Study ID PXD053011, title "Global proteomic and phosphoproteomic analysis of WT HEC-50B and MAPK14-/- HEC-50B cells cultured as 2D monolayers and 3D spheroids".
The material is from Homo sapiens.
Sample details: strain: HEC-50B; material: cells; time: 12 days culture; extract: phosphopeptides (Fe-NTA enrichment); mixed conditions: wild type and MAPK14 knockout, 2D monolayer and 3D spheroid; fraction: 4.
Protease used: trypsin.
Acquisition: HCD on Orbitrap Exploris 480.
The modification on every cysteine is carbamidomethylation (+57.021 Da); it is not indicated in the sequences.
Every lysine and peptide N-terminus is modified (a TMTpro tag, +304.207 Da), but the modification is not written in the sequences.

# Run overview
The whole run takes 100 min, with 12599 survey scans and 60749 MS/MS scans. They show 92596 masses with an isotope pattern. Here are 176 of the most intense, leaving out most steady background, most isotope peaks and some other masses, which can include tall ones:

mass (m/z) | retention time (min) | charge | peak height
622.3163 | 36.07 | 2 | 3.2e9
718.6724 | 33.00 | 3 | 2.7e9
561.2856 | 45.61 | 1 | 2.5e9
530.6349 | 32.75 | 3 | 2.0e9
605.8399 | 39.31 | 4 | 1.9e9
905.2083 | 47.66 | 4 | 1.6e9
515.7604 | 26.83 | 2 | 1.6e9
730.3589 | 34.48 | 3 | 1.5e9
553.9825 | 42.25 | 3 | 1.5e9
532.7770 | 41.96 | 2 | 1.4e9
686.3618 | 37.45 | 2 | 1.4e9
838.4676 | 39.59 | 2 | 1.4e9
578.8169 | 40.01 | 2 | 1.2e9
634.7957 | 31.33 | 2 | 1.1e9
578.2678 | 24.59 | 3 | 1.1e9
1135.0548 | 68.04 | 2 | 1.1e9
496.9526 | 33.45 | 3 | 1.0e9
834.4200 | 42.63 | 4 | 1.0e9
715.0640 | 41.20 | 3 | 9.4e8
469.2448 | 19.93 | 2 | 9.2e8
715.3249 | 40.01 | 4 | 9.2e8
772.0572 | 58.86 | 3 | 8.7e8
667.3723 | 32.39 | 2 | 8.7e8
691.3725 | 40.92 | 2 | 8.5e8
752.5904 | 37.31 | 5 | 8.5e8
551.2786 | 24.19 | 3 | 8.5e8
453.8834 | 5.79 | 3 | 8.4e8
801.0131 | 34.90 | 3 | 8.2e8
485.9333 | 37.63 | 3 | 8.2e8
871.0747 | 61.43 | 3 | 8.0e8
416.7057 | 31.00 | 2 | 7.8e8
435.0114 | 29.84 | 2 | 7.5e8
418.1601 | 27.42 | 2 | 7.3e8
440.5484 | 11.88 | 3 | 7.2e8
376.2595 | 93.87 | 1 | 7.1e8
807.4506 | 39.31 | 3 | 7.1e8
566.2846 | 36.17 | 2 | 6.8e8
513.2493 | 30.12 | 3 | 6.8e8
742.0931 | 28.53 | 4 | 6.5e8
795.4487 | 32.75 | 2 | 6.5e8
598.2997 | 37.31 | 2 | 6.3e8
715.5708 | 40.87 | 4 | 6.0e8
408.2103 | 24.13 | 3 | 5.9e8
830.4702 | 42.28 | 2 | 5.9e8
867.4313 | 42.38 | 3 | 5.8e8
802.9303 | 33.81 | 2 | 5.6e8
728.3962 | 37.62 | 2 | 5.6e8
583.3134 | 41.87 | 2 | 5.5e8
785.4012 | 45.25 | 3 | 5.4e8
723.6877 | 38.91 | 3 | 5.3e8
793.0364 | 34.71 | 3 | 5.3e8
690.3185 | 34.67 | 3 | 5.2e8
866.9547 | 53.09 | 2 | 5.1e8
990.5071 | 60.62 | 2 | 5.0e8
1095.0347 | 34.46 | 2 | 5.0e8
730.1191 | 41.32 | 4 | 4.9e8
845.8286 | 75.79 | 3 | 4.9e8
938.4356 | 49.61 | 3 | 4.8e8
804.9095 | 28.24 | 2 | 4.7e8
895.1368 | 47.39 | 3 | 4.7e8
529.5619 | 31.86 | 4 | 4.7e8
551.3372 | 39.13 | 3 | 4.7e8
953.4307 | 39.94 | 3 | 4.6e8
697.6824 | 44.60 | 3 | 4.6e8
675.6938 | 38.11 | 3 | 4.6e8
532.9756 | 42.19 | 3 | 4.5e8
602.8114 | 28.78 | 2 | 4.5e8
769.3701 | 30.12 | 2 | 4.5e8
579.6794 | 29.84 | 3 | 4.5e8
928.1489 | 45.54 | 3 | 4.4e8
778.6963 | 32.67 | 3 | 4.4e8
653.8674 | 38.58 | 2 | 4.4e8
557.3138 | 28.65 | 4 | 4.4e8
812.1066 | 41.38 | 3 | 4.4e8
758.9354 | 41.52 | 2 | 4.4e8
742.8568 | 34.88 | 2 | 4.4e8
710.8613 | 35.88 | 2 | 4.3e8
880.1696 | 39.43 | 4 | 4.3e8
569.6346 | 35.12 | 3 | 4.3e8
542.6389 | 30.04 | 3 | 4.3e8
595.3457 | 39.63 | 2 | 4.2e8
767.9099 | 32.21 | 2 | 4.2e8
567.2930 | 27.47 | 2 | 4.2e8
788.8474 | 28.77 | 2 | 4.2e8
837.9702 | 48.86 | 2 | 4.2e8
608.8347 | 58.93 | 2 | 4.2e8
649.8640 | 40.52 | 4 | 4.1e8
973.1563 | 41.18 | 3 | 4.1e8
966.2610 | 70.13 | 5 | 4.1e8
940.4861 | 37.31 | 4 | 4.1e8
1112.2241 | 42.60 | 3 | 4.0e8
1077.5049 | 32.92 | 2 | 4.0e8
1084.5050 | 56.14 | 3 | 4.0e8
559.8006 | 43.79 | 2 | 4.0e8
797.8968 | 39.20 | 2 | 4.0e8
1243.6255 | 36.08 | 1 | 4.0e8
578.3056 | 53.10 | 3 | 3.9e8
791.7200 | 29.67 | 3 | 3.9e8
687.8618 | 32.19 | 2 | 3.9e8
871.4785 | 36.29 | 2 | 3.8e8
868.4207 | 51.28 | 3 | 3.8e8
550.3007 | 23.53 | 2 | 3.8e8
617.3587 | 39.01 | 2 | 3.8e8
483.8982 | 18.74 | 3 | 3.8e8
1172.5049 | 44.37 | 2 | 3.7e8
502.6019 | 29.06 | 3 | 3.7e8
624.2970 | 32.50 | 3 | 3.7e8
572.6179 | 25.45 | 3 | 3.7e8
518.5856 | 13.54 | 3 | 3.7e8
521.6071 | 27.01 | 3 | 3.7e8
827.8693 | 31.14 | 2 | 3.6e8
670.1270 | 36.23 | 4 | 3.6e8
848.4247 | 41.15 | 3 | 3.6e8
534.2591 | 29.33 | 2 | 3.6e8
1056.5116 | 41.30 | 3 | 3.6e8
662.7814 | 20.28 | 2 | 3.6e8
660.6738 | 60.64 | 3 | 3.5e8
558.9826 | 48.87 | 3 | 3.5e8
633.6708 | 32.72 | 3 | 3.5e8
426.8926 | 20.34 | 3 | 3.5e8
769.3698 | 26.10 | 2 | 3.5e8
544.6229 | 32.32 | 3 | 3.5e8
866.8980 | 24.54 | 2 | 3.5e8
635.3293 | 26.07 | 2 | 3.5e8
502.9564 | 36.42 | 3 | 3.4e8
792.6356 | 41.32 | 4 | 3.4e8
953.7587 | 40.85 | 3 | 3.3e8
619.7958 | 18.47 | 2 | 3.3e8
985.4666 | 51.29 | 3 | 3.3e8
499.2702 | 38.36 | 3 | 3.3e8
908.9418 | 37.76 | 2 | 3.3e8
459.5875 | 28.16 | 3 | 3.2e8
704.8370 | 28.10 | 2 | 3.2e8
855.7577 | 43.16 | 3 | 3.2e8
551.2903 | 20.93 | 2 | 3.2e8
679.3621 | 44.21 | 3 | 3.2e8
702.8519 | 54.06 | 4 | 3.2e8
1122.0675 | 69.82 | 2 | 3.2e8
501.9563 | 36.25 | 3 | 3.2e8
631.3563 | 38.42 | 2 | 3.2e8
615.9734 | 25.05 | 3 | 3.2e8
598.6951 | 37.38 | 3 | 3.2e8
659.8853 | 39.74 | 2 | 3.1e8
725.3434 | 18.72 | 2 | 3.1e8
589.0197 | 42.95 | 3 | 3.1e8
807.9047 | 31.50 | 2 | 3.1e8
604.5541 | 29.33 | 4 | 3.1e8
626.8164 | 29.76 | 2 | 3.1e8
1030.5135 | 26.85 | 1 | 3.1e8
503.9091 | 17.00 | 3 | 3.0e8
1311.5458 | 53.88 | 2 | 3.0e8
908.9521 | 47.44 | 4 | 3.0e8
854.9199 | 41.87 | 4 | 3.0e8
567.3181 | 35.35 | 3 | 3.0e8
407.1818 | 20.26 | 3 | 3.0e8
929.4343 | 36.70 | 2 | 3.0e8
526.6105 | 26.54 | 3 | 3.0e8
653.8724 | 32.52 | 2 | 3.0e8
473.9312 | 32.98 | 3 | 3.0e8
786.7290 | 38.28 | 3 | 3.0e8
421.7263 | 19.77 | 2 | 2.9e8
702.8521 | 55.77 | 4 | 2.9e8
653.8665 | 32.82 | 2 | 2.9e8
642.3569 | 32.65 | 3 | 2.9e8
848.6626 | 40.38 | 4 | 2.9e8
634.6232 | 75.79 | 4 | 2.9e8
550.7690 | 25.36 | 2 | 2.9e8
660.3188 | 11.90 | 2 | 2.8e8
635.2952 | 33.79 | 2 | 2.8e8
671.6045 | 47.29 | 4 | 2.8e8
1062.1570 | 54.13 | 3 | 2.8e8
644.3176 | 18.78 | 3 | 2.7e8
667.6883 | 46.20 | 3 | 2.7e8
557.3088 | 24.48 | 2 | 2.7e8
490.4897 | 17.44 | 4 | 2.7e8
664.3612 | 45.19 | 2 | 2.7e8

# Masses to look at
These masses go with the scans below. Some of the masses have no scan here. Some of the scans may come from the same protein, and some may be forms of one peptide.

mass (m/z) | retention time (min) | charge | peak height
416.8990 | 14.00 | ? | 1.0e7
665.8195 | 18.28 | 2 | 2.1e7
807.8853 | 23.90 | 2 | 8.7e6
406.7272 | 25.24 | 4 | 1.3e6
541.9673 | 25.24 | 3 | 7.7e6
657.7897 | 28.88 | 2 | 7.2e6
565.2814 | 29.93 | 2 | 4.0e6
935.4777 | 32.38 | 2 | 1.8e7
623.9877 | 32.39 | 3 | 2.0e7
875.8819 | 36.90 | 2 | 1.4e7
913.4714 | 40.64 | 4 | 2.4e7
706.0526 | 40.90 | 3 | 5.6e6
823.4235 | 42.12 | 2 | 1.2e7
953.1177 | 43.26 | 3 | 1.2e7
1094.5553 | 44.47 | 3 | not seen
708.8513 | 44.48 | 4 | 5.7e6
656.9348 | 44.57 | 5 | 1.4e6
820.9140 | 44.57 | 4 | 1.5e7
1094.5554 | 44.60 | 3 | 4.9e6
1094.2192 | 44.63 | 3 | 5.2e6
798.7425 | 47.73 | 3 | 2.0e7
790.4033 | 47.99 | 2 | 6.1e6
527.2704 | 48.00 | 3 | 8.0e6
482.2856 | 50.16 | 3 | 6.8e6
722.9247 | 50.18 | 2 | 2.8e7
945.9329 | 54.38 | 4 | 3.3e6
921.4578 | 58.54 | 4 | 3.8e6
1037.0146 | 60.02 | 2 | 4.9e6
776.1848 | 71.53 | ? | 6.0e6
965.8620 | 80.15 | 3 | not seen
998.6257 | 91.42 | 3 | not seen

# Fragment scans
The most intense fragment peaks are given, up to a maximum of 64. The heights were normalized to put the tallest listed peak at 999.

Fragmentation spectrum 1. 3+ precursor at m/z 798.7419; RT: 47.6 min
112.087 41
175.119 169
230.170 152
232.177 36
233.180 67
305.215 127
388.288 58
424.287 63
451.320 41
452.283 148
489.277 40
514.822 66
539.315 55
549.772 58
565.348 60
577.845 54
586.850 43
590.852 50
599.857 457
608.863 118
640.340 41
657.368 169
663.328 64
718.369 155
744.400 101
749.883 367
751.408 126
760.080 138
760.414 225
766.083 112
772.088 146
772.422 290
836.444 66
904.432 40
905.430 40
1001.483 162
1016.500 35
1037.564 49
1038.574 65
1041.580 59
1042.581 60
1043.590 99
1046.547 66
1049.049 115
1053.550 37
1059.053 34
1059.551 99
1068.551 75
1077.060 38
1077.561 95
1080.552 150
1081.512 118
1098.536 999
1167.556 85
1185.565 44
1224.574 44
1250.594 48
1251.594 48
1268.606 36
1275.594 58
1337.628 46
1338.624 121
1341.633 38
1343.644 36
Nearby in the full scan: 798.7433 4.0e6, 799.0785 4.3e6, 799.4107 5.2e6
Candidates: {"FSGKTS(+79.97)PPCSPANLSR": "95%"}
From: Choline-phosphate cytidylyltransferase A (PCYT1A, P49585)
Fragment matches:
112.087 Imm-R-17
175.119 y1
305.215 cleaved tag
424.287 a1
452.283 b1
489.277 y4
514.822 b4(2+)
539.315 b2
549.772 y10(2+)
565.348 b5(2+)
599.857 b6-98(2+)
640.340 y6-17
657.368 y6
744.400 y7
766.083 p-98(3+)
904.432 y8
905.430 y8 M+1
1001.483 y9
1081.512 y10-17
1098.536 y10
1167.556 y11-98
1268.606 y12-98

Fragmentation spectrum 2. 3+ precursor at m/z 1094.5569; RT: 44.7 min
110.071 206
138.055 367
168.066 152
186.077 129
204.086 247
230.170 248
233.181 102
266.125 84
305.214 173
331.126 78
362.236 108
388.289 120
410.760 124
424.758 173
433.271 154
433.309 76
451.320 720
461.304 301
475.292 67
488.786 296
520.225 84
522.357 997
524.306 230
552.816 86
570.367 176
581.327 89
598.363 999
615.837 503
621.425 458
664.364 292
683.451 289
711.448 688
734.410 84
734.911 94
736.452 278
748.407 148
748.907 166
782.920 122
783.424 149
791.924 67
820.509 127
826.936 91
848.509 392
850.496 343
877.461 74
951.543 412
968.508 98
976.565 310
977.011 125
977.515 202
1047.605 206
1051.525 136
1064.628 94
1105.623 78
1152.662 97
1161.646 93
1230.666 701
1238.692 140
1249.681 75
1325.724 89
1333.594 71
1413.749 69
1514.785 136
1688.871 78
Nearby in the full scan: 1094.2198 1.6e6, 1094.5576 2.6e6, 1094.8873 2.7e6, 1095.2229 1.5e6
Candidates: {"GVHIHQAGGS(+79.97)PPASSTSSSSLTNDVAK with an M+1 precursor": "99%"}
From: Regulatory-associated protein of mTOR (RPTOR, Q8N122)
Fragment matches:
110.071 Imm-H
266.125 int(HQ)
305.214 cleaved tag
331.126 int(TND)
362.236 b1
424.758 b5(2+)
433.309 a2
451.320 y1
461.304 b2
488.786 b6(2+)
522.357 y2
524.306 b7(2+)
552.816 b8(2+)
570.367 a3
581.327 b9(2+)
598.363 b3
615.837 b10-98(2+)
621.425 y3
664.364 b11-98(2+)
683.451 a4
711.448 b4
736.452 y4
748.407 b13-98(2+)
748.907 b13-98(2+) M+1
791.924 b14-98(2+)
820.509 a5
848.509 b5
850.496 y5
951.543 y6
976.565 b6
977.011 y17(2+)
977.515 y17(2+) M+1
1047.605 b7
1064.628 y7
1161.646 b9
1230.666 b10-98
1238.692 y9
1325.724 y10

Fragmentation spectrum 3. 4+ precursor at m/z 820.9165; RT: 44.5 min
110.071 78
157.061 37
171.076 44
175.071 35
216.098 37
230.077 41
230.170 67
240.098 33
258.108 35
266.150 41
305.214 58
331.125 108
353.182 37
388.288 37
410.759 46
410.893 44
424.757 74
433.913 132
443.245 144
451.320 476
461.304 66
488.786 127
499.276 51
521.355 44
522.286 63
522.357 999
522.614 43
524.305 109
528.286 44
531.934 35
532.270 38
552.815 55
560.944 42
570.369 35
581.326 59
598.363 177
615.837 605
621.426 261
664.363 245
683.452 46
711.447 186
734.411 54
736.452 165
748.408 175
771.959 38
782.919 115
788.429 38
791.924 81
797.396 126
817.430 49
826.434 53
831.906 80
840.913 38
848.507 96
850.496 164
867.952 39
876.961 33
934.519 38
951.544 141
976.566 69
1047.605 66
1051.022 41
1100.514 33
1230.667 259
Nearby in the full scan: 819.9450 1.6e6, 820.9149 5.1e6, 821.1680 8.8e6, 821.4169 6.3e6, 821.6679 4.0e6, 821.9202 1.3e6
Candidates: {"GVHIHQAGGS(+79.97)PPASSTSSSSLTNDVAK": "99%"}
From: Regulatory-associated protein of mTOR (RPTOR, Q8N122)
Fragment matches:
110.071 Imm-H
157.061 int(SS-18)
175.071 int(SS)
216.098 int(TN)
230.077 int(ND)
266.150 int(PPA)
305.214 cleaved tag
331.125 int(TND)
353.182 int(PPAS)
424.757 b5(2+)
451.320 y1
461.304 b2
488.786 b6(2+)
522.357 y2
524.305 b7(2+)
531.934 b13(3+)
532.270 b13(3+) M+1
552.815 b8(2+)
560.944 b14(3+)
570.369 a3
581.326 b9(2+)
598.363 b3
615.837 b10-98(2+)
621.426 y3
664.363 b11-98(2+)
683.452 a4
711.447 b4
736.452 y4
748.408 b13-98(2+)
791.924 b14-98(2+)
797.396 b13(2+)
831.906 b14-18(2+)
840.913 b14(2+)
848.507 b5
850.496 y5
934.519 y6-17
951.544 y6
976.566 b6
1047.605 b7
1230.667 b10-98

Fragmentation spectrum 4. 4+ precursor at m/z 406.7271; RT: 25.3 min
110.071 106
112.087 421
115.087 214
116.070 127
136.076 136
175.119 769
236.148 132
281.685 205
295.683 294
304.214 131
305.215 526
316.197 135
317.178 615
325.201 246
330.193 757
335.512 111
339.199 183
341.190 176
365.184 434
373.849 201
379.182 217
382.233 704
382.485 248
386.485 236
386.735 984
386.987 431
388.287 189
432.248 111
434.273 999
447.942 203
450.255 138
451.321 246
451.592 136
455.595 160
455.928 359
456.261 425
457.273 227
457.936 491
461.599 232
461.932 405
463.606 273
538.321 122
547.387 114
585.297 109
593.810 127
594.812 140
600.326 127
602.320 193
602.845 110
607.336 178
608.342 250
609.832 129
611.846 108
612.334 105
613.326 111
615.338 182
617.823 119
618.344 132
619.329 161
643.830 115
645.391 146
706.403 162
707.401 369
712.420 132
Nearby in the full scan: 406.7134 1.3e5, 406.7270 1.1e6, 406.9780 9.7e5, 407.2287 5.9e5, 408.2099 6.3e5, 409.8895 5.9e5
Candidates: {"ERS(+79.97)PYKR": "90%"}
From: Periphilin-1 (PPHLN1, Q8NEY8)
Fragment matches:
112.087 Imm-R-17
136.076 Imm-Y
175.119 y1
295.683 b2(2+)
304.214 y2(2+)
305.215 cleaved tag
330.193 b3-98(2+)
379.182 b3(2+)
382.233 p-98(4+)
382.485 p-98(4+) M+1
434.273 y4(2+)

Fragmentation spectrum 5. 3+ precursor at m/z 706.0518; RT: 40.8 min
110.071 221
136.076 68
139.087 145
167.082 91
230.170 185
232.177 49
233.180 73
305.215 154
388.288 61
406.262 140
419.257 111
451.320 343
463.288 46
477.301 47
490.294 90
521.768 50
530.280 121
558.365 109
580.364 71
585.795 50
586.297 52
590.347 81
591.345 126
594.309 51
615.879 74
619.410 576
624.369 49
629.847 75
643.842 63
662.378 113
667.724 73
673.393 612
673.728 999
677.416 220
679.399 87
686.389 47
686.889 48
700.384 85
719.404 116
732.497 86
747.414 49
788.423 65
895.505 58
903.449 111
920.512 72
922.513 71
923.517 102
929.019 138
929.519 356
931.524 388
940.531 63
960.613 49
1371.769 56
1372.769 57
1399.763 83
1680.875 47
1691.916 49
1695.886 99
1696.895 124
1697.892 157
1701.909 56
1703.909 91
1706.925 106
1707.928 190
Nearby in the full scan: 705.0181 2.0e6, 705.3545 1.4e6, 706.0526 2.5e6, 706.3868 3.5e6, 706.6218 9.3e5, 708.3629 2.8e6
Candidates: {"NATAGS(+79.97)DRQVIPAK": "99%"}
From: ARL14 effector protein (ARL14EP, Q8N8R7)
Fragment matches:
305.215 cleaved tag
419.257 b1
451.320 y1
490.294 b2
530.280 b8-98(2+)
558.365 y7(2+)
591.345 b3
594.309 b9-98(2+)
615.879 y8(2+)
619.410 y3
643.842 b10-98(2+)
662.378 b4
673.393 p-98(3+)
673.728 p-98(3+) M+1
719.404 b5
732.497 y4
788.423 b6-98
903.449 b7-98
1399.763 b11-98
1680.875 y13-17
1697.892 y13

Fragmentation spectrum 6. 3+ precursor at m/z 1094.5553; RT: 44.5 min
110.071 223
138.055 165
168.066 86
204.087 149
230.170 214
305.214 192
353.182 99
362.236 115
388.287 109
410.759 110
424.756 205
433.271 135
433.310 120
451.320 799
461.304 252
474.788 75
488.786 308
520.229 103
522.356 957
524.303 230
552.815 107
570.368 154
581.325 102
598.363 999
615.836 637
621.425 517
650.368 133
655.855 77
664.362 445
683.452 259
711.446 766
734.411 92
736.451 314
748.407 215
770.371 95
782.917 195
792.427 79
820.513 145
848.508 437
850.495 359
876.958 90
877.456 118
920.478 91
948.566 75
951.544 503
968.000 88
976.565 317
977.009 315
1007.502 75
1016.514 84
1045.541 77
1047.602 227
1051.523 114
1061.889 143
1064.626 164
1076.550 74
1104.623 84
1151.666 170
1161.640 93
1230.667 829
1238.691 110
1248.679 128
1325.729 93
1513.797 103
Candidates: {"GVHIHQAGGS(+79.97)PPASSTSSSSLTNDVAK with an M+1 precursor": "99%"}
From: Regulatory-associated protein of mTOR (RPTOR, Q8N122)
Fragment matches:
110.071 Imm-H
305.214 cleaved tag
353.182 int(PPAS)
362.236 b1
424.756 b5(2+)
433.310 a2
451.320 y1
461.304 b2
488.786 b6(2+)
522.356 y2
524.303 b7(2+)
552.815 b8(2+)
570.368 a3
581.325 b9(2+)
598.363 b3
615.836 b10-98(2+)
621.425 y3
664.362 b11-98(2+)
683.452 a4
711.446 b4
736.451 y4
748.407 b13-98(2+)
820.513 a5
848.508 b5
850.495 y5
948.566 a6
951.544 y6
968.000 y17-18(2+)
976.565 b6
977.009 y17(2+)
1016.514 b19-98(2+)
1047.602 b7
1064.626 y7
1104.623 b8
1151.666 y8
1161.640 b9
1230.667 b10-98
1238.691 y9
1325.729 y10
1513.797 y12

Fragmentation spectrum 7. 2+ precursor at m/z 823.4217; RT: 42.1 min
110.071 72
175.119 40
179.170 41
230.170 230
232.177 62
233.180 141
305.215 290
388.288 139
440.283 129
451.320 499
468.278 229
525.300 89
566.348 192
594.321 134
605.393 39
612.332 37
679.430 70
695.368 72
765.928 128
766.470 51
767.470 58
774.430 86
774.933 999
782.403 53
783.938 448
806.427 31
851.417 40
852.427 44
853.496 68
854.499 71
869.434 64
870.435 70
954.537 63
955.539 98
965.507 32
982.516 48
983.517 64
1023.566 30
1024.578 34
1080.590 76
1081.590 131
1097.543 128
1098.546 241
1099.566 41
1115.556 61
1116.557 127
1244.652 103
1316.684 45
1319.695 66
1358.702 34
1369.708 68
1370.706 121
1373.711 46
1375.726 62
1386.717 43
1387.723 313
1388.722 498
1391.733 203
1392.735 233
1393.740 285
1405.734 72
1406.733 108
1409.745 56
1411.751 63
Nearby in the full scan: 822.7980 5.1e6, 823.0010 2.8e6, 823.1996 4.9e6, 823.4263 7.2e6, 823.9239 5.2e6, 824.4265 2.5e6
Candidates: {"YGS(+79.97)TSSIDK": "80%", "YGST(+79.97)SSIDK": "20%"}
The peaks do not settle the modification site.
From: Signal-induced proliferation-associated 1-like protein 1 (SIPA1L1, O43166)
Fragment matches (top candidate):
305.215 cleaved tag
440.283 a1
451.320 y1
468.278 b1
525.300 b2
566.348 y2
594.321 b3-98
679.430 y3
695.368 b4-98
766.470 y4
774.430 p-98(2+)
782.403 b5-98
853.496 y5
854.499 y5 M+1
869.434 b6-98
870.435 b6-98 M+1
954.537 y6
982.516 b7-98
1023.566 y7-98
1024.578 y7-98 M+1
1080.590 y8-98
1097.543 b8-98

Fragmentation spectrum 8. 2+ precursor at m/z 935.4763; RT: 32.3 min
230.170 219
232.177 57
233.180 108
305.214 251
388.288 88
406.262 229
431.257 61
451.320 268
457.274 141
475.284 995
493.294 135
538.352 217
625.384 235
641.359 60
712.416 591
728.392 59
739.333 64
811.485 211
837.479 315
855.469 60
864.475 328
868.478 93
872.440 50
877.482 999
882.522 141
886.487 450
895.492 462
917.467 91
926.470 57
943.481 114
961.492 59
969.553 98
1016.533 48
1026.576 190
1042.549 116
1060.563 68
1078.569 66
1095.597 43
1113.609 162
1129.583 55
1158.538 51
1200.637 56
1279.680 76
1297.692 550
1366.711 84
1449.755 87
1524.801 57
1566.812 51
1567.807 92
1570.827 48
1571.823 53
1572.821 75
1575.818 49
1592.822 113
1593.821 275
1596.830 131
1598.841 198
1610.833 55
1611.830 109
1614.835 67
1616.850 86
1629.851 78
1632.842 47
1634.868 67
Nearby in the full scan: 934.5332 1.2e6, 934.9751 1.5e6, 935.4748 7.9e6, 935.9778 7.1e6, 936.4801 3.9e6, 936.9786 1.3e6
Candidates: {"TS(+79.97)PSSGSAVSSSK": "95%"}
From: Periphilin-1 (PPHLN1, Q8NEY8)
Fragment matches:
305.214 cleaved tag
406.262 b1
451.320 y1
475.284 b2-98
538.352 y2
625.384 y3
712.416 y4
739.333 b4-18
811.485 y5
882.522 y6
886.487 p-98(2+)
926.470 p-18(2+)
961.492 b8-98
969.553 y7
1026.576 y8
1060.563 b9-98
1095.597 y9-18
1113.609 y9
1158.538 b9
1200.637 y10
1279.680 y11-18
1297.692 y11
1366.711 y12-98

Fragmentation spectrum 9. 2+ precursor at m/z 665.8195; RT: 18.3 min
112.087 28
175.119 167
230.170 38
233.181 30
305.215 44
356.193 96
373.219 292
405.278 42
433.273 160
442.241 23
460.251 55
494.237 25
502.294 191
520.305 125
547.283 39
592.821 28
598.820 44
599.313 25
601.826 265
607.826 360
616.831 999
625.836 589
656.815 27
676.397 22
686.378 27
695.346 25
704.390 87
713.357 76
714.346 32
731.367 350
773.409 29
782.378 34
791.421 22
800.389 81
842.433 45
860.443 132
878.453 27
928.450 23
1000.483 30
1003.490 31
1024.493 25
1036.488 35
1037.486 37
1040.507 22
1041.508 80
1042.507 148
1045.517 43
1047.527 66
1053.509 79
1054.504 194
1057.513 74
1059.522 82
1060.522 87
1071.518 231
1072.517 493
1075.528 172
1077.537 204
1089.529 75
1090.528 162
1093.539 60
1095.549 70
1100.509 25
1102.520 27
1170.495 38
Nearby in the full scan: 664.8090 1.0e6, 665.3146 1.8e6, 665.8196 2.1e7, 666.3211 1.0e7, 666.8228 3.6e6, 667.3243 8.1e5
Candidates: {"QS(+79.97)PSSSPTR": "70%", "QSPSSS(+79.97)PTR": "20%"}
The peaks do not settle the modification site.
From: Choline-phosphate cytidylyltransferase A (PCYT1A, P49585)
Fragment matches (top candidate):
112.087 Imm-R-17
175.119 y1
305.215 cleaved tag
356.193 y3-17
373.219 y3
405.278 a1
433.273 b1
442.241 y4-18
460.251 y4
502.294 b2-98
547.283 y5
616.831 p-98(2+)
656.815 p-18(2+)
686.378 b4-98
713.357 y7-18
714.346 y7-17
731.367 y7
773.409 b5-98
800.389 y8-98
860.443 b6-98

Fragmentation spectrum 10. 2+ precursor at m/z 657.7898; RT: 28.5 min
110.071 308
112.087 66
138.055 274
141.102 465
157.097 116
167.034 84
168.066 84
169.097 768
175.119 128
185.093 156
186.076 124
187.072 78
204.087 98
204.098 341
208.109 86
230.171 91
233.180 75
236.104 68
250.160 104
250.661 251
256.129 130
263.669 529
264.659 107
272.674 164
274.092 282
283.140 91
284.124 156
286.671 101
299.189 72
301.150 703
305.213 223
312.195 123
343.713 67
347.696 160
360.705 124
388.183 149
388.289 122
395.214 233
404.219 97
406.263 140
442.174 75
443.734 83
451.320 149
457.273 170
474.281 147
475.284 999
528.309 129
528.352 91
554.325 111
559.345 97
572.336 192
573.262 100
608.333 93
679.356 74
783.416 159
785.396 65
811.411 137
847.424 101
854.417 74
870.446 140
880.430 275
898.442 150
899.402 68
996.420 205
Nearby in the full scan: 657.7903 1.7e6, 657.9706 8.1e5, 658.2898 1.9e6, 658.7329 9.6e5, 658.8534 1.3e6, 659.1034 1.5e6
Candidates: {"TS(+79.97)PPCSPAN": "99%"}
From: Choline-phosphate cytidylyltransferase A (PCYT1A, P49585)
Fragment matches:
187.072 y2-17
204.098 y2
256.129 int(SPA)
283.140 y3-18
284.124 y3-17
301.150 y3
305.213 cleaved tag
388.183 y4
406.263 b1
442.174 int(PPCS)
475.284 b2-98
572.336 b3-98
573.262 b2
996.420 b6-18

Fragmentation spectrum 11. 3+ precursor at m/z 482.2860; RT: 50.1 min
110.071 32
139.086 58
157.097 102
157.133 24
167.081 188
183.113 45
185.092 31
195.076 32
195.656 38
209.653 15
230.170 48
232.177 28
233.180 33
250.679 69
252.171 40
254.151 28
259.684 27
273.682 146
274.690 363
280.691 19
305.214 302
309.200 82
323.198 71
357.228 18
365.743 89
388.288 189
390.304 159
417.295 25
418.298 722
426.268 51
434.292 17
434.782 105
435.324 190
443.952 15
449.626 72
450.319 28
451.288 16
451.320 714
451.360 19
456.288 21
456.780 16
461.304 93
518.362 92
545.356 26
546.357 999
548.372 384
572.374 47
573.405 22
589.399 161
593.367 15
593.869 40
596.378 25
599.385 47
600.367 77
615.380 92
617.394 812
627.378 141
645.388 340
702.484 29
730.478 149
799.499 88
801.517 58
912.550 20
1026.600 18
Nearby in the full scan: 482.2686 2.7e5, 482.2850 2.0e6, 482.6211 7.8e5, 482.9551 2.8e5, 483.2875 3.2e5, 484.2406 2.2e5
Candidates: {"LQAIS(+79.97)PK": "95%", "LQALS(+79.97)PK": "5%"}
I/L variants: identical fragment masses.
From: Choline-phosphate cytidylyltransferase A (PCYT1A, P49585) (or a close relative)
Fragment matches (top candidate):
274.690 y2(2+)
305.214 cleaved tag
309.200 y3-98(2+)
365.743 y4-98(2+)
390.304 a1
418.298 b1
434.292 y1-17
449.626 p-98(3+)
451.320 y1
518.362 a2
546.357 b2
548.372 y2
589.399 a3
599.385 b3-18
600.367 b3-17
617.394 b3
702.484 a4
730.478 b4
799.499 b5-98
801.517 y5-98

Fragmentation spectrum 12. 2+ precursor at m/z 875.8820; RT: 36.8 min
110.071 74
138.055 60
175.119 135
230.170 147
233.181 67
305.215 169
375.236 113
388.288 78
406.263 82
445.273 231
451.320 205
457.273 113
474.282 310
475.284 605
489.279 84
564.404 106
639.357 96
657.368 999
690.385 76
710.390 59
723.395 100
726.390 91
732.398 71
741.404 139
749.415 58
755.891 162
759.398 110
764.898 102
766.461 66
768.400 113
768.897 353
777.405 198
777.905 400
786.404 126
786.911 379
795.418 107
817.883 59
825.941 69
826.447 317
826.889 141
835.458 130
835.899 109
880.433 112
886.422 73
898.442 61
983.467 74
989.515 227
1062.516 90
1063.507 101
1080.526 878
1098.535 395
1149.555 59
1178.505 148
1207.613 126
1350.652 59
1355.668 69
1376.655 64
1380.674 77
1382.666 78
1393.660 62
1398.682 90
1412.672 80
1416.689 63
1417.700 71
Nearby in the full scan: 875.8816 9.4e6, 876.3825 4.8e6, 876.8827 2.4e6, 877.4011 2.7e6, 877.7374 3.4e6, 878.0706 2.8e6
Against scan 1, this peptide measures about 643.45 Da lighter. Shared peaks include that scan's y1, y4 and y6.
Candidates: {"TS(+79.97)PPCS(+79.97)PANLSR": "99%"}
From: Choline-phosphate cytidylyltransferase A (PCYT1A, P49585)
Fragment matches:
175.119 y1
305.215 cleaved tag
375.236 y3
406.263 b1
475.284 b2-98
489.279 y4
639.357 y6-18
657.368 y6
726.390 y7-98
826.889 p-98(2+)
886.422 y8-98
983.467 y9-98
1080.526 y10-98
1178.505 y10

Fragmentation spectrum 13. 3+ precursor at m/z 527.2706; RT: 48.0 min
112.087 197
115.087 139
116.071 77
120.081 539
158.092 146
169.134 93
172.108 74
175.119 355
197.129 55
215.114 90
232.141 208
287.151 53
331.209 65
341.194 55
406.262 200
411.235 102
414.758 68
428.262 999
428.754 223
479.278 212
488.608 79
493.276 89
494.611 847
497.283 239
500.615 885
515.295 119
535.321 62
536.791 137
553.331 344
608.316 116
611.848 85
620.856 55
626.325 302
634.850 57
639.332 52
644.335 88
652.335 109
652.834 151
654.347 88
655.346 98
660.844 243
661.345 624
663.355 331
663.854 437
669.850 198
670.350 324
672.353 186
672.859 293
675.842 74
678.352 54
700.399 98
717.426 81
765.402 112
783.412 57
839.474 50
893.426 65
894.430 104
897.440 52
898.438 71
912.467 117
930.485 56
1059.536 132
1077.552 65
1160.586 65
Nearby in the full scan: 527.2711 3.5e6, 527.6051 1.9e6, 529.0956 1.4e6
Candidates: {"TFFRES(+79.97)PVGR": "99%"}
From: Periphilin-1 (PPHLN1, Q8NEY8)
Fragment matches:
112.087 Imm-R-17
120.081 Imm-F
158.092 y1-17
169.134 int(PV-28)
175.119 y1
197.129 int(PV)
215.114 y2-17
232.141 y2
331.209 y3
406.262 b1
411.235 y4-17
428.262 y4
428.754 b4(2+)
493.276 b5(2+)
494.611 p-98(3+)
497.283 y5-98
535.321 b2-18
553.331 b2
626.325 y6-98
700.399 b3
839.474 b4-17

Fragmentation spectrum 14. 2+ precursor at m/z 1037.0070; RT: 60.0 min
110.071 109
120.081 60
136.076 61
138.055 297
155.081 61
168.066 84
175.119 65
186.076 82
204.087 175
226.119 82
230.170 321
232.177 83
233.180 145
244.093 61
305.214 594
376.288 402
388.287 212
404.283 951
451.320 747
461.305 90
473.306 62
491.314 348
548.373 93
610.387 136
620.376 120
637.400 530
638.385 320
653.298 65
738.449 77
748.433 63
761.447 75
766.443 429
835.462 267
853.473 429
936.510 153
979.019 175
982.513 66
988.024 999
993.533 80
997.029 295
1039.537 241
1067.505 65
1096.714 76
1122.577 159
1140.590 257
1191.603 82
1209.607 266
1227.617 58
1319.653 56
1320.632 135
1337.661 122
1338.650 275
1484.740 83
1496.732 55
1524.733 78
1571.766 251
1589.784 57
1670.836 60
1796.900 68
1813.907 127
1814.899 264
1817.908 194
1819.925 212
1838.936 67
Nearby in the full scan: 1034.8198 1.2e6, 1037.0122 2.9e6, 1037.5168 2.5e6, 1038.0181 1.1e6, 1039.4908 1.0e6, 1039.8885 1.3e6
Candidates: {"VSFQS(+79.97)TGESEWK": "90%"}
From: Complement component 1 Q subcomponent-binding protein, mitochondrial (C1QBP, Q07021)
Fragment matches:
120.081 Imm-F
305.214 cleaved tag
376.288 a1
404.283 b1
451.320 y1
473.306 b2-18
491.314 b2
610.387 a3
620.376 b3-18
637.400 y2
638.385 b3
738.449 a4
748.433 b4-18
766.443 b4
835.462 b5-98
853.473 y4
936.510 b6-98
982.513 y5
988.024 p-98(2+)
993.533 b7-98
1039.537 y6
1122.577 b8-98
1140.590 y7
1209.607 b9-98
1337.661 y9-98
1338.650 b10-98
1484.740 y10-98
1524.733 b11-98
1571.766 y11-98

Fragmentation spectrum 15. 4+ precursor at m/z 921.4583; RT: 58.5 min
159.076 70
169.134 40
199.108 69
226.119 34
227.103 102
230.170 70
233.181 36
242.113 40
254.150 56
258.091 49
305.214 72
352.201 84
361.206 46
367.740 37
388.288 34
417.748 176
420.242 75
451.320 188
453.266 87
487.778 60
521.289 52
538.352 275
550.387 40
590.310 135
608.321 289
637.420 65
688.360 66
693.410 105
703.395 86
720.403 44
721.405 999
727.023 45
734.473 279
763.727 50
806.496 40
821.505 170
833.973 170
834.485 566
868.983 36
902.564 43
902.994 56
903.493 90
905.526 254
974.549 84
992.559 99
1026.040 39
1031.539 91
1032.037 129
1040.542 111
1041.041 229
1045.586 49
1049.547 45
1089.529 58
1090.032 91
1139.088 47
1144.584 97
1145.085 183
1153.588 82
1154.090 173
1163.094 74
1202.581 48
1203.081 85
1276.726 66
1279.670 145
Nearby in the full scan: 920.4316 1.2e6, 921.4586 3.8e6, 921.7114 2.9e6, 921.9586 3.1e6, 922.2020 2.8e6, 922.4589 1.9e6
Candidates: {"DTSLLASATDPEPCSS(+79.97)PHRPQMVSPVSK": "80%", "DTSLLASATDPEPCS(+79.97)SPHRPQMVSPVSK": "15%"}
The peaks do not settle the modification site.
From: Protein TMED8 (TMED8, Q6PL24)
Fragment matches (top candidate):
159.076 int(AS)
199.108 int(PE-28)
226.119 int(PQ)
227.103 int(PE)
258.091 int(PC)
305.214 cleaved tag
367.740 y4(2+)
420.242 b1
451.320 y1
521.289 b2
538.352 y2
590.310 b3-18
608.321 b3
637.420 y3
693.410 a4
703.395 b4-18
721.405 b4
734.473 y4
806.496 a5
821.505 y5
833.973 y12(2+)
834.485 b5
902.564 y6-18
905.526 b6
974.549 b7-18
992.559 b7
1040.542 y16-98(2+)
1041.041 y16-98(2+) M+1
1045.586 b8-18
1089.529 y16(2+)
1090.032 y16(2+) M+1
1153.588 y18-98(2+)
1154.090 y18-98(2+) M+1
1202.581 y18(2+)
1203.081 y18(2+) M+1
1276.726 y9
1279.670 b10

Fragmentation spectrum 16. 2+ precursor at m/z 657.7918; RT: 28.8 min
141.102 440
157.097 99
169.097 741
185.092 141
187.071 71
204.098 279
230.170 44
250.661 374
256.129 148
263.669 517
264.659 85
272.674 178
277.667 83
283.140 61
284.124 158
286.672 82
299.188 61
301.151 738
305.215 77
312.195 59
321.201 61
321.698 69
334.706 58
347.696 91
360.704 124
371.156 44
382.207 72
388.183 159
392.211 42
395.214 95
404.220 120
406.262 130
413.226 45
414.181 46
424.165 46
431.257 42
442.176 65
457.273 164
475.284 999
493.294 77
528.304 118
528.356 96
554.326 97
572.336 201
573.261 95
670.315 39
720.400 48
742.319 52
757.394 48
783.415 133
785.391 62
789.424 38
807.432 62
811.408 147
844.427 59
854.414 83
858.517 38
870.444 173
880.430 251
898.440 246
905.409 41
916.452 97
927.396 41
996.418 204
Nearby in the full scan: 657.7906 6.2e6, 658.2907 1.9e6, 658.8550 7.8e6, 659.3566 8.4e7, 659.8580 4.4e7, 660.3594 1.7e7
Same precursor as scan 10 and at about the same time. The peaks in common include that scan's b1, b2, y2, y3 and y4.
Candidates: {"TS(+79.97)PPCSPAN": "99%"}
From: Choline-phosphate cytidylyltransferase A (PCYT1A, P49585)
Fragment matches:
187.071 y2-17
204.098 y2
256.129 int(SPA)
283.140 y3-18
284.124 y3-17
301.151 y3
305.215 cleaved tag
371.156 y4-17
388.183 y4
406.262 b1
442.176 int(PPCS)
475.284 b2-98
572.336 b3-98
573.261 b2
670.315 b3
742.319 y7
916.452 b6-98
927.396 b5
996.418 b6-18

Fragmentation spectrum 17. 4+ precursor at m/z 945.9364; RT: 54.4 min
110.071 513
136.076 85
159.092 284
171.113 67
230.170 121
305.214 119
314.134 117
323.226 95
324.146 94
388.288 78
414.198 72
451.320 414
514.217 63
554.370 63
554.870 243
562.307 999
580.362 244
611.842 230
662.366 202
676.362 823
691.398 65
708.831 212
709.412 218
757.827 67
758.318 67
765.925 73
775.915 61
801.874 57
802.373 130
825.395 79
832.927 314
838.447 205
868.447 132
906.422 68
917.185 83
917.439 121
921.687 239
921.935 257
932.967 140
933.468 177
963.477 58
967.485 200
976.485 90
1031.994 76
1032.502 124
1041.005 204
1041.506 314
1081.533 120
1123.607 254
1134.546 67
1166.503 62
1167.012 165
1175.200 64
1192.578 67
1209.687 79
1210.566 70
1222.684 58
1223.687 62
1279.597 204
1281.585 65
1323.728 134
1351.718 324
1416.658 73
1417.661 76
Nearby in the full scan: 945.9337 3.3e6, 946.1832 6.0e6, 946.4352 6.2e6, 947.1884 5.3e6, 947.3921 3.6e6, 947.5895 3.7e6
Candidates: {"REFITGDVEPTDAESEWHS(+79.97)ENEEEEK": "99%"}
From: Nucleosome assembly protein 1-like 4 (NAP1L4, Q99733)
Fragment matches:
110.071 Imm-H
159.092 Imm-W
305.214 cleaved tag
314.134 int(PTD)
324.146 int(WH)
451.320 y1
514.217 int(PTDAE)
562.307 b7(2+)
580.362 y2
611.842 b8(2+)
676.362 b9(2+)
691.398 y3-18
708.831 y9-98(2+)
709.412 y3
757.827 y9(2+)
801.874 y10-98(2+)
832.927 b12(2+)
838.447 y4
868.447 b13(2+)
932.967 b14(2+)
933.468 b14(2+) M+1
967.485 y5
976.485 b15(2+)
1031.994 b16-18(2+)
1032.502 b16-18(2+) M+1
1041.005 b16(2+)
1041.506 b16(2+) M+1
1081.533 y6
1123.607 b7
1166.503 y17-98(2+)
1167.012 y17-98(2+) M+1
1210.566 y7
1222.684 b8
1223.687 b8 M+1
1279.597 y8-98
1323.728 a9
1351.718 b9
1416.658 y9-98
1417.661 y9-98 M+1

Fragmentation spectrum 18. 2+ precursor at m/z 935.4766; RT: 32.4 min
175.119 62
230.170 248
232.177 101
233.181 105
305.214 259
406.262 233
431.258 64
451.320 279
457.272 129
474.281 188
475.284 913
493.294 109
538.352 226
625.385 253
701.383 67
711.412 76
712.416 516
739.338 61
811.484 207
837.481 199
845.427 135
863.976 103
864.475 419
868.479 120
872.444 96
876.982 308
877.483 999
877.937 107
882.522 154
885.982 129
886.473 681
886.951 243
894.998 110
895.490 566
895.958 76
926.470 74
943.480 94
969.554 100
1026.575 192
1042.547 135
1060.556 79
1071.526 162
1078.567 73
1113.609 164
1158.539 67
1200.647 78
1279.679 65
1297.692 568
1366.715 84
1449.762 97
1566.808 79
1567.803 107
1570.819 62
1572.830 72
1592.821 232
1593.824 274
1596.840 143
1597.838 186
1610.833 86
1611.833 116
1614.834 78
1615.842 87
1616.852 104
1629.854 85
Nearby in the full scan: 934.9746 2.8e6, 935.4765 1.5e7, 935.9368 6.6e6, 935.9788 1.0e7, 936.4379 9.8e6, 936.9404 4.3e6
The same precursor as scan 8 and at about the same time. The peaks in common include that scan's y4, y5, y6, y7, y8, y9, y10 and y11.
Candidates: {"TS(+79.97)PSSGSAVSSSK": "98%"}
From: Periphilin-1 (PPHLN1, Q8NEY8)
Fragment matches:
305.214 cleaved tag
406.262 b1
451.320 y1
475.284 b2-98
538.352 y2
625.385 y3
712.416 y4
739.338 b4-18
811.484 y5
882.522 y6
926.470 p-18(2+)
969.554 y7
1026.575 y8
1060.556 b9-98
1113.609 y9
1158.539 b9
1200.647 y10
1279.679 y11-18
1297.692 y11
1366.715 y12-98

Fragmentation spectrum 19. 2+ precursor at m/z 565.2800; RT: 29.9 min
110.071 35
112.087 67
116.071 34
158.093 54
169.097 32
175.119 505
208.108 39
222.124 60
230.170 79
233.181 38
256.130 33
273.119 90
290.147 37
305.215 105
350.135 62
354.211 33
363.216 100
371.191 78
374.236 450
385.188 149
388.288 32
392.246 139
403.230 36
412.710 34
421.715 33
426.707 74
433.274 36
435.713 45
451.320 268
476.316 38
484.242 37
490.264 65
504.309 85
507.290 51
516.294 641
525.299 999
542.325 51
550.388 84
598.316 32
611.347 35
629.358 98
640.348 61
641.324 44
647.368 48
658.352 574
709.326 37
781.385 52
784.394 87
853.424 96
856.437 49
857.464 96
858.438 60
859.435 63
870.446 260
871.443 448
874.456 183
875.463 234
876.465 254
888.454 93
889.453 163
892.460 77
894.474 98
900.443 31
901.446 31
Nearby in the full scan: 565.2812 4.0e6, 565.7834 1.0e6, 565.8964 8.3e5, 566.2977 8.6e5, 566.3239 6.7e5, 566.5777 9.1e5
Candidates: {"S(+79.97)PASIDR": "99%"}
From: Signal-induced proliferation-associated 1-like protein 1 (SIPA1L1, O43166)
Fragment matches:
112.087 Imm-R-17
158.093 y1-17
175.119 y1
256.130 int(PAS)
273.119 y2-17
290.147 y2
305.215 cleaved tag
403.230 y3
484.242 int(PASID)
490.264 y4
516.294 p-98(2+)
542.325 b3-98
629.358 b4-98
641.324 y6-17
658.352 y6
709.326 b4-18
857.464 b6-98

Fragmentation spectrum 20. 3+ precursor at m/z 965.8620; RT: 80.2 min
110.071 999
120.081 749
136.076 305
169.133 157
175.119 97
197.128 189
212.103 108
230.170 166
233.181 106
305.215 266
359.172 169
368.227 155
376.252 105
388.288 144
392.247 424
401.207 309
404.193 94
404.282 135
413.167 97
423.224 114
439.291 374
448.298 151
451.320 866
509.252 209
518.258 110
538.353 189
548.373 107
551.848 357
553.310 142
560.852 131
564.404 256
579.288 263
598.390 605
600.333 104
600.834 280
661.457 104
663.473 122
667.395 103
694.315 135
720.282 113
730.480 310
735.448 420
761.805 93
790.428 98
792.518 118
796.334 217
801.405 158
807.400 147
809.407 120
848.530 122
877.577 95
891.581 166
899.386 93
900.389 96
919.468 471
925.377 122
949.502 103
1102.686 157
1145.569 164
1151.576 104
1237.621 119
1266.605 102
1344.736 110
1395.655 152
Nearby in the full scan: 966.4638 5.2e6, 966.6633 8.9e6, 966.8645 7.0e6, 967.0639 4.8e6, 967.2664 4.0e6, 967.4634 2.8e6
Candidates: {"VEEQEPELTSTPNFVVEVIK": "90%"}
From: Complement component 1 Q subcomponent-binding protein, mitochondrial (C1QBP, Q07021)
Fragment matches:
120.081 Imm-F
305.215 cleaved tag
359.172 int(PNF)
404.282 b1
451.320 y1
560.852 y7-17(2+)
564.404 y2
663.473 y3
790.428 b4
792.518 y4
891.581 y5
919.468 b5
1145.569 b7

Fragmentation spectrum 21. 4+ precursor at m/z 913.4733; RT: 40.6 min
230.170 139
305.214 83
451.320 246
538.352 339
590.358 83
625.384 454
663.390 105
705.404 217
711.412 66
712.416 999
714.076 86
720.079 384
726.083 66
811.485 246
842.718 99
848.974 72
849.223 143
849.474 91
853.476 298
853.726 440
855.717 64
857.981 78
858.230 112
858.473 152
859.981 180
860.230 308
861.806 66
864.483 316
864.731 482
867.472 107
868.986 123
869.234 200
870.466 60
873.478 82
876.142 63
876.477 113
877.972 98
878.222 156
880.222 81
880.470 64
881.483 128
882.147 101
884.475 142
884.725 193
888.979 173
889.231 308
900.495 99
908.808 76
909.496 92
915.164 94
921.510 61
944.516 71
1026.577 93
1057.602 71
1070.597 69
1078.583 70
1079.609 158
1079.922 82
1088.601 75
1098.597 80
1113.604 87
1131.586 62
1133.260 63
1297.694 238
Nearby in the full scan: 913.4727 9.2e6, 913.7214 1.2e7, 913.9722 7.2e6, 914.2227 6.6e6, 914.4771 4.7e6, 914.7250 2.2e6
Candidates: {"ERPVQS(+79.97)LKTSRDTS(+79.97)PSSGSAVSSSK": "30%", "ERPVQSLKT(+79.97)SRDTS(+79.97)PSSGSAVSSSK": "15%", "ERPVQSLKTS(+79.97)RDTS(+79.97)PSSGSAVSSSK": "10%", "ERPVQS(+79.97)LKTS(+79.97)RDTSPSSGSAVSSSK": "5%"}
The peaks do not settle the modification site.
From: Periphilin-1 (PPHLN1, Q8NEY8), if the peptide is right
Fragment matches (top candidate):
305.214 cleaved tag
451.320 y1
538.352 y2
590.358 b2
625.384 y3
712.416 y4
811.485 y5
864.483 b9(2+)
888.979 p-98(4+)
889.231 p-98(4+) M+1
1026.577 y8
1113.604 y9
1297.694 y11

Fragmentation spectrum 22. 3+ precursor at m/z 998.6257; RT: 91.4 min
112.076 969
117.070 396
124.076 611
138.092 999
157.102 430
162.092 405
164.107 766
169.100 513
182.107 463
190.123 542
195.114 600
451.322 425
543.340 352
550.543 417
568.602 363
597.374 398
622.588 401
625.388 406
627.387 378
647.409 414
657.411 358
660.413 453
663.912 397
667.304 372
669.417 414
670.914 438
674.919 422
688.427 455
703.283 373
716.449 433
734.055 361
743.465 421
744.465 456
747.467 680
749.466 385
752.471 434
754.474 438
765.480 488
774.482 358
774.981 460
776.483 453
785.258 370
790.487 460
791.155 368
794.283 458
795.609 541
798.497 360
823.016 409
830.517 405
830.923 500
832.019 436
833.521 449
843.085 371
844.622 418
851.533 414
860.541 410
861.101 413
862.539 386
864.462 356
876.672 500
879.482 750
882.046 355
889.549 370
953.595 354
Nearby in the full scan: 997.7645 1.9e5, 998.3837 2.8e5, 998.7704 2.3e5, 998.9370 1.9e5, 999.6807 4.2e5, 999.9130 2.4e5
Candidates: unassigned

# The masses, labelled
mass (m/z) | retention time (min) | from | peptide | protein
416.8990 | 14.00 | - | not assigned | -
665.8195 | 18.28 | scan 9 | QS(+79.97)PSSSPTR (site uncertain) | PCYT1A
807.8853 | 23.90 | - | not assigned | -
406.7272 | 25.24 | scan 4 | ERS(+79.97)PYKR | PPHLN1
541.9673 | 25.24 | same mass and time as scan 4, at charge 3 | ERS(+79.97)PYKR | PPHLN1
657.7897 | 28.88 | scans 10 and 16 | TS(+79.97)PPCSPAN | PCYT1A
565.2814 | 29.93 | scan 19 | S(+79.97)PASIDR | SIPA1L1
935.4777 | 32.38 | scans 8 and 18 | TS(+79.97)PSSGSAVSSSK | PPHLN1
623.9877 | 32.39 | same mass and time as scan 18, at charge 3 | TS(+79.97)PSSGSAVSSSK | PPHLN1
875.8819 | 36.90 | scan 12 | TS(+79.97)PPCS(+79.97)PANLSR | PCYT1A
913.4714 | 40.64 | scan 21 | ERPVQS(+79.97)LKTSRDTS(+79.97)PSSGSAVSSSK (only a guess) | PPHLN1, if the peptide is right
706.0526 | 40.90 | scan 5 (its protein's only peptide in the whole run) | NATAGS(+79.97)DRQVIPAK | ARL14EP (rests on one peptide)
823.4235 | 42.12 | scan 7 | YGS(+79.97)TSSIDK (site uncertain) | SIPA1L1
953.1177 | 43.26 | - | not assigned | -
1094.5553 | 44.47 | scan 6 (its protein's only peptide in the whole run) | GVHIHQAGGS(+79.97)PPASSTSSSSLTNDVAK with an M+1 precursor | RPTOR (rests on one peptide)
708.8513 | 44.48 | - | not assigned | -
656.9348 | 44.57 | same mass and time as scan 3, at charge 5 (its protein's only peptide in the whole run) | GVHIHQAGGS(+79.97)PPASSTSSSSLTNDVAK | RPTOR (rests on one peptide)
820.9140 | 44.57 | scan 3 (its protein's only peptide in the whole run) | GVHIHQAGGS(+79.97)PPASSTSSSSLTNDVAK | RPTOR (rests on one peptide)
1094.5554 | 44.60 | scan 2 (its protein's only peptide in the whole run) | GVHIHQAGGS(+79.97)PPASSTSSSSLTNDVAK with an M+1 precursor | RPTOR (rests on one peptide)
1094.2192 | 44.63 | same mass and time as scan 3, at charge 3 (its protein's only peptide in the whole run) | GVHIHQAGGS(+79.97)PPASSTSSSSLTNDVAK | RPTOR (rests on one peptide)
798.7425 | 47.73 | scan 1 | FSGKTS(+79.97)PPCSPANLSR | PCYT1A
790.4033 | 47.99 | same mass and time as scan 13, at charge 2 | TFFRES(+79.97)PVGR | PPHLN1
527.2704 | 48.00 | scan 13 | TFFRES(+79.97)PVGR | PPHLN1
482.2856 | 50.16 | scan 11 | LQAIS(+79.97)PK | PCYT1A (or a close relative)
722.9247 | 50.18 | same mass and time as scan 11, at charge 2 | LQAIS(+79.97)PK | PCYT1A (or a close relative)
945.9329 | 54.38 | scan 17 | REFITGDVEPTDAESEWHS(+79.97)ENEEEEK | NAP1L4
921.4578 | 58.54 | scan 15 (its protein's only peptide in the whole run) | DTSLLASATDPEPCSS(+79.97)PHRPQMVSPVSK (site uncertain) | TMED8 (rests on one peptide)
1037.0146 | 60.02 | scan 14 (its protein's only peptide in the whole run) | VSFQS(+79.97)TGESEWK | C1QBP (rests on one peptide)
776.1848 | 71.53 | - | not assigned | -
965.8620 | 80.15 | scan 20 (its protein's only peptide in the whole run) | VEEQEPELTSTPNFVVEVIK | C1QBP (rests on one peptide)
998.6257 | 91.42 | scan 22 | not assigned | -

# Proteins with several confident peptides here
- Scans 1, 9, 10, 11, 12 and 16: 5 peptides of Choline-phosphate cytidylyltransferase A (PCYT1A, P49585). These scans cover residues 311-326 and 338-353 of its 367 residues. 1 of the peptides could also come from a close relative.
- Scans 4, 8, 13 and 18: 3 peptides of Periphilin-1 (PPHLN1, Q8NEY8). These scans cover residues 119-125, 128-137 and 204-216 of its 458 residues. Scan 21 may belong here too.
- Scans 7 and 19: 2 peptides of Signal-induced proliferation-associated 1-like protein 1 (SIPA1L1, O43166). These scans cover residues 206-214 and 1181-1187 of its 1804 residues.
- Scans 14 and 20: 2 peptides of Complement component 1 Q subcomponent-binding protein, mitochondrial (C1QBP, Q07021). These scans cover residues 155-174 and 209-220 of its 282 residues.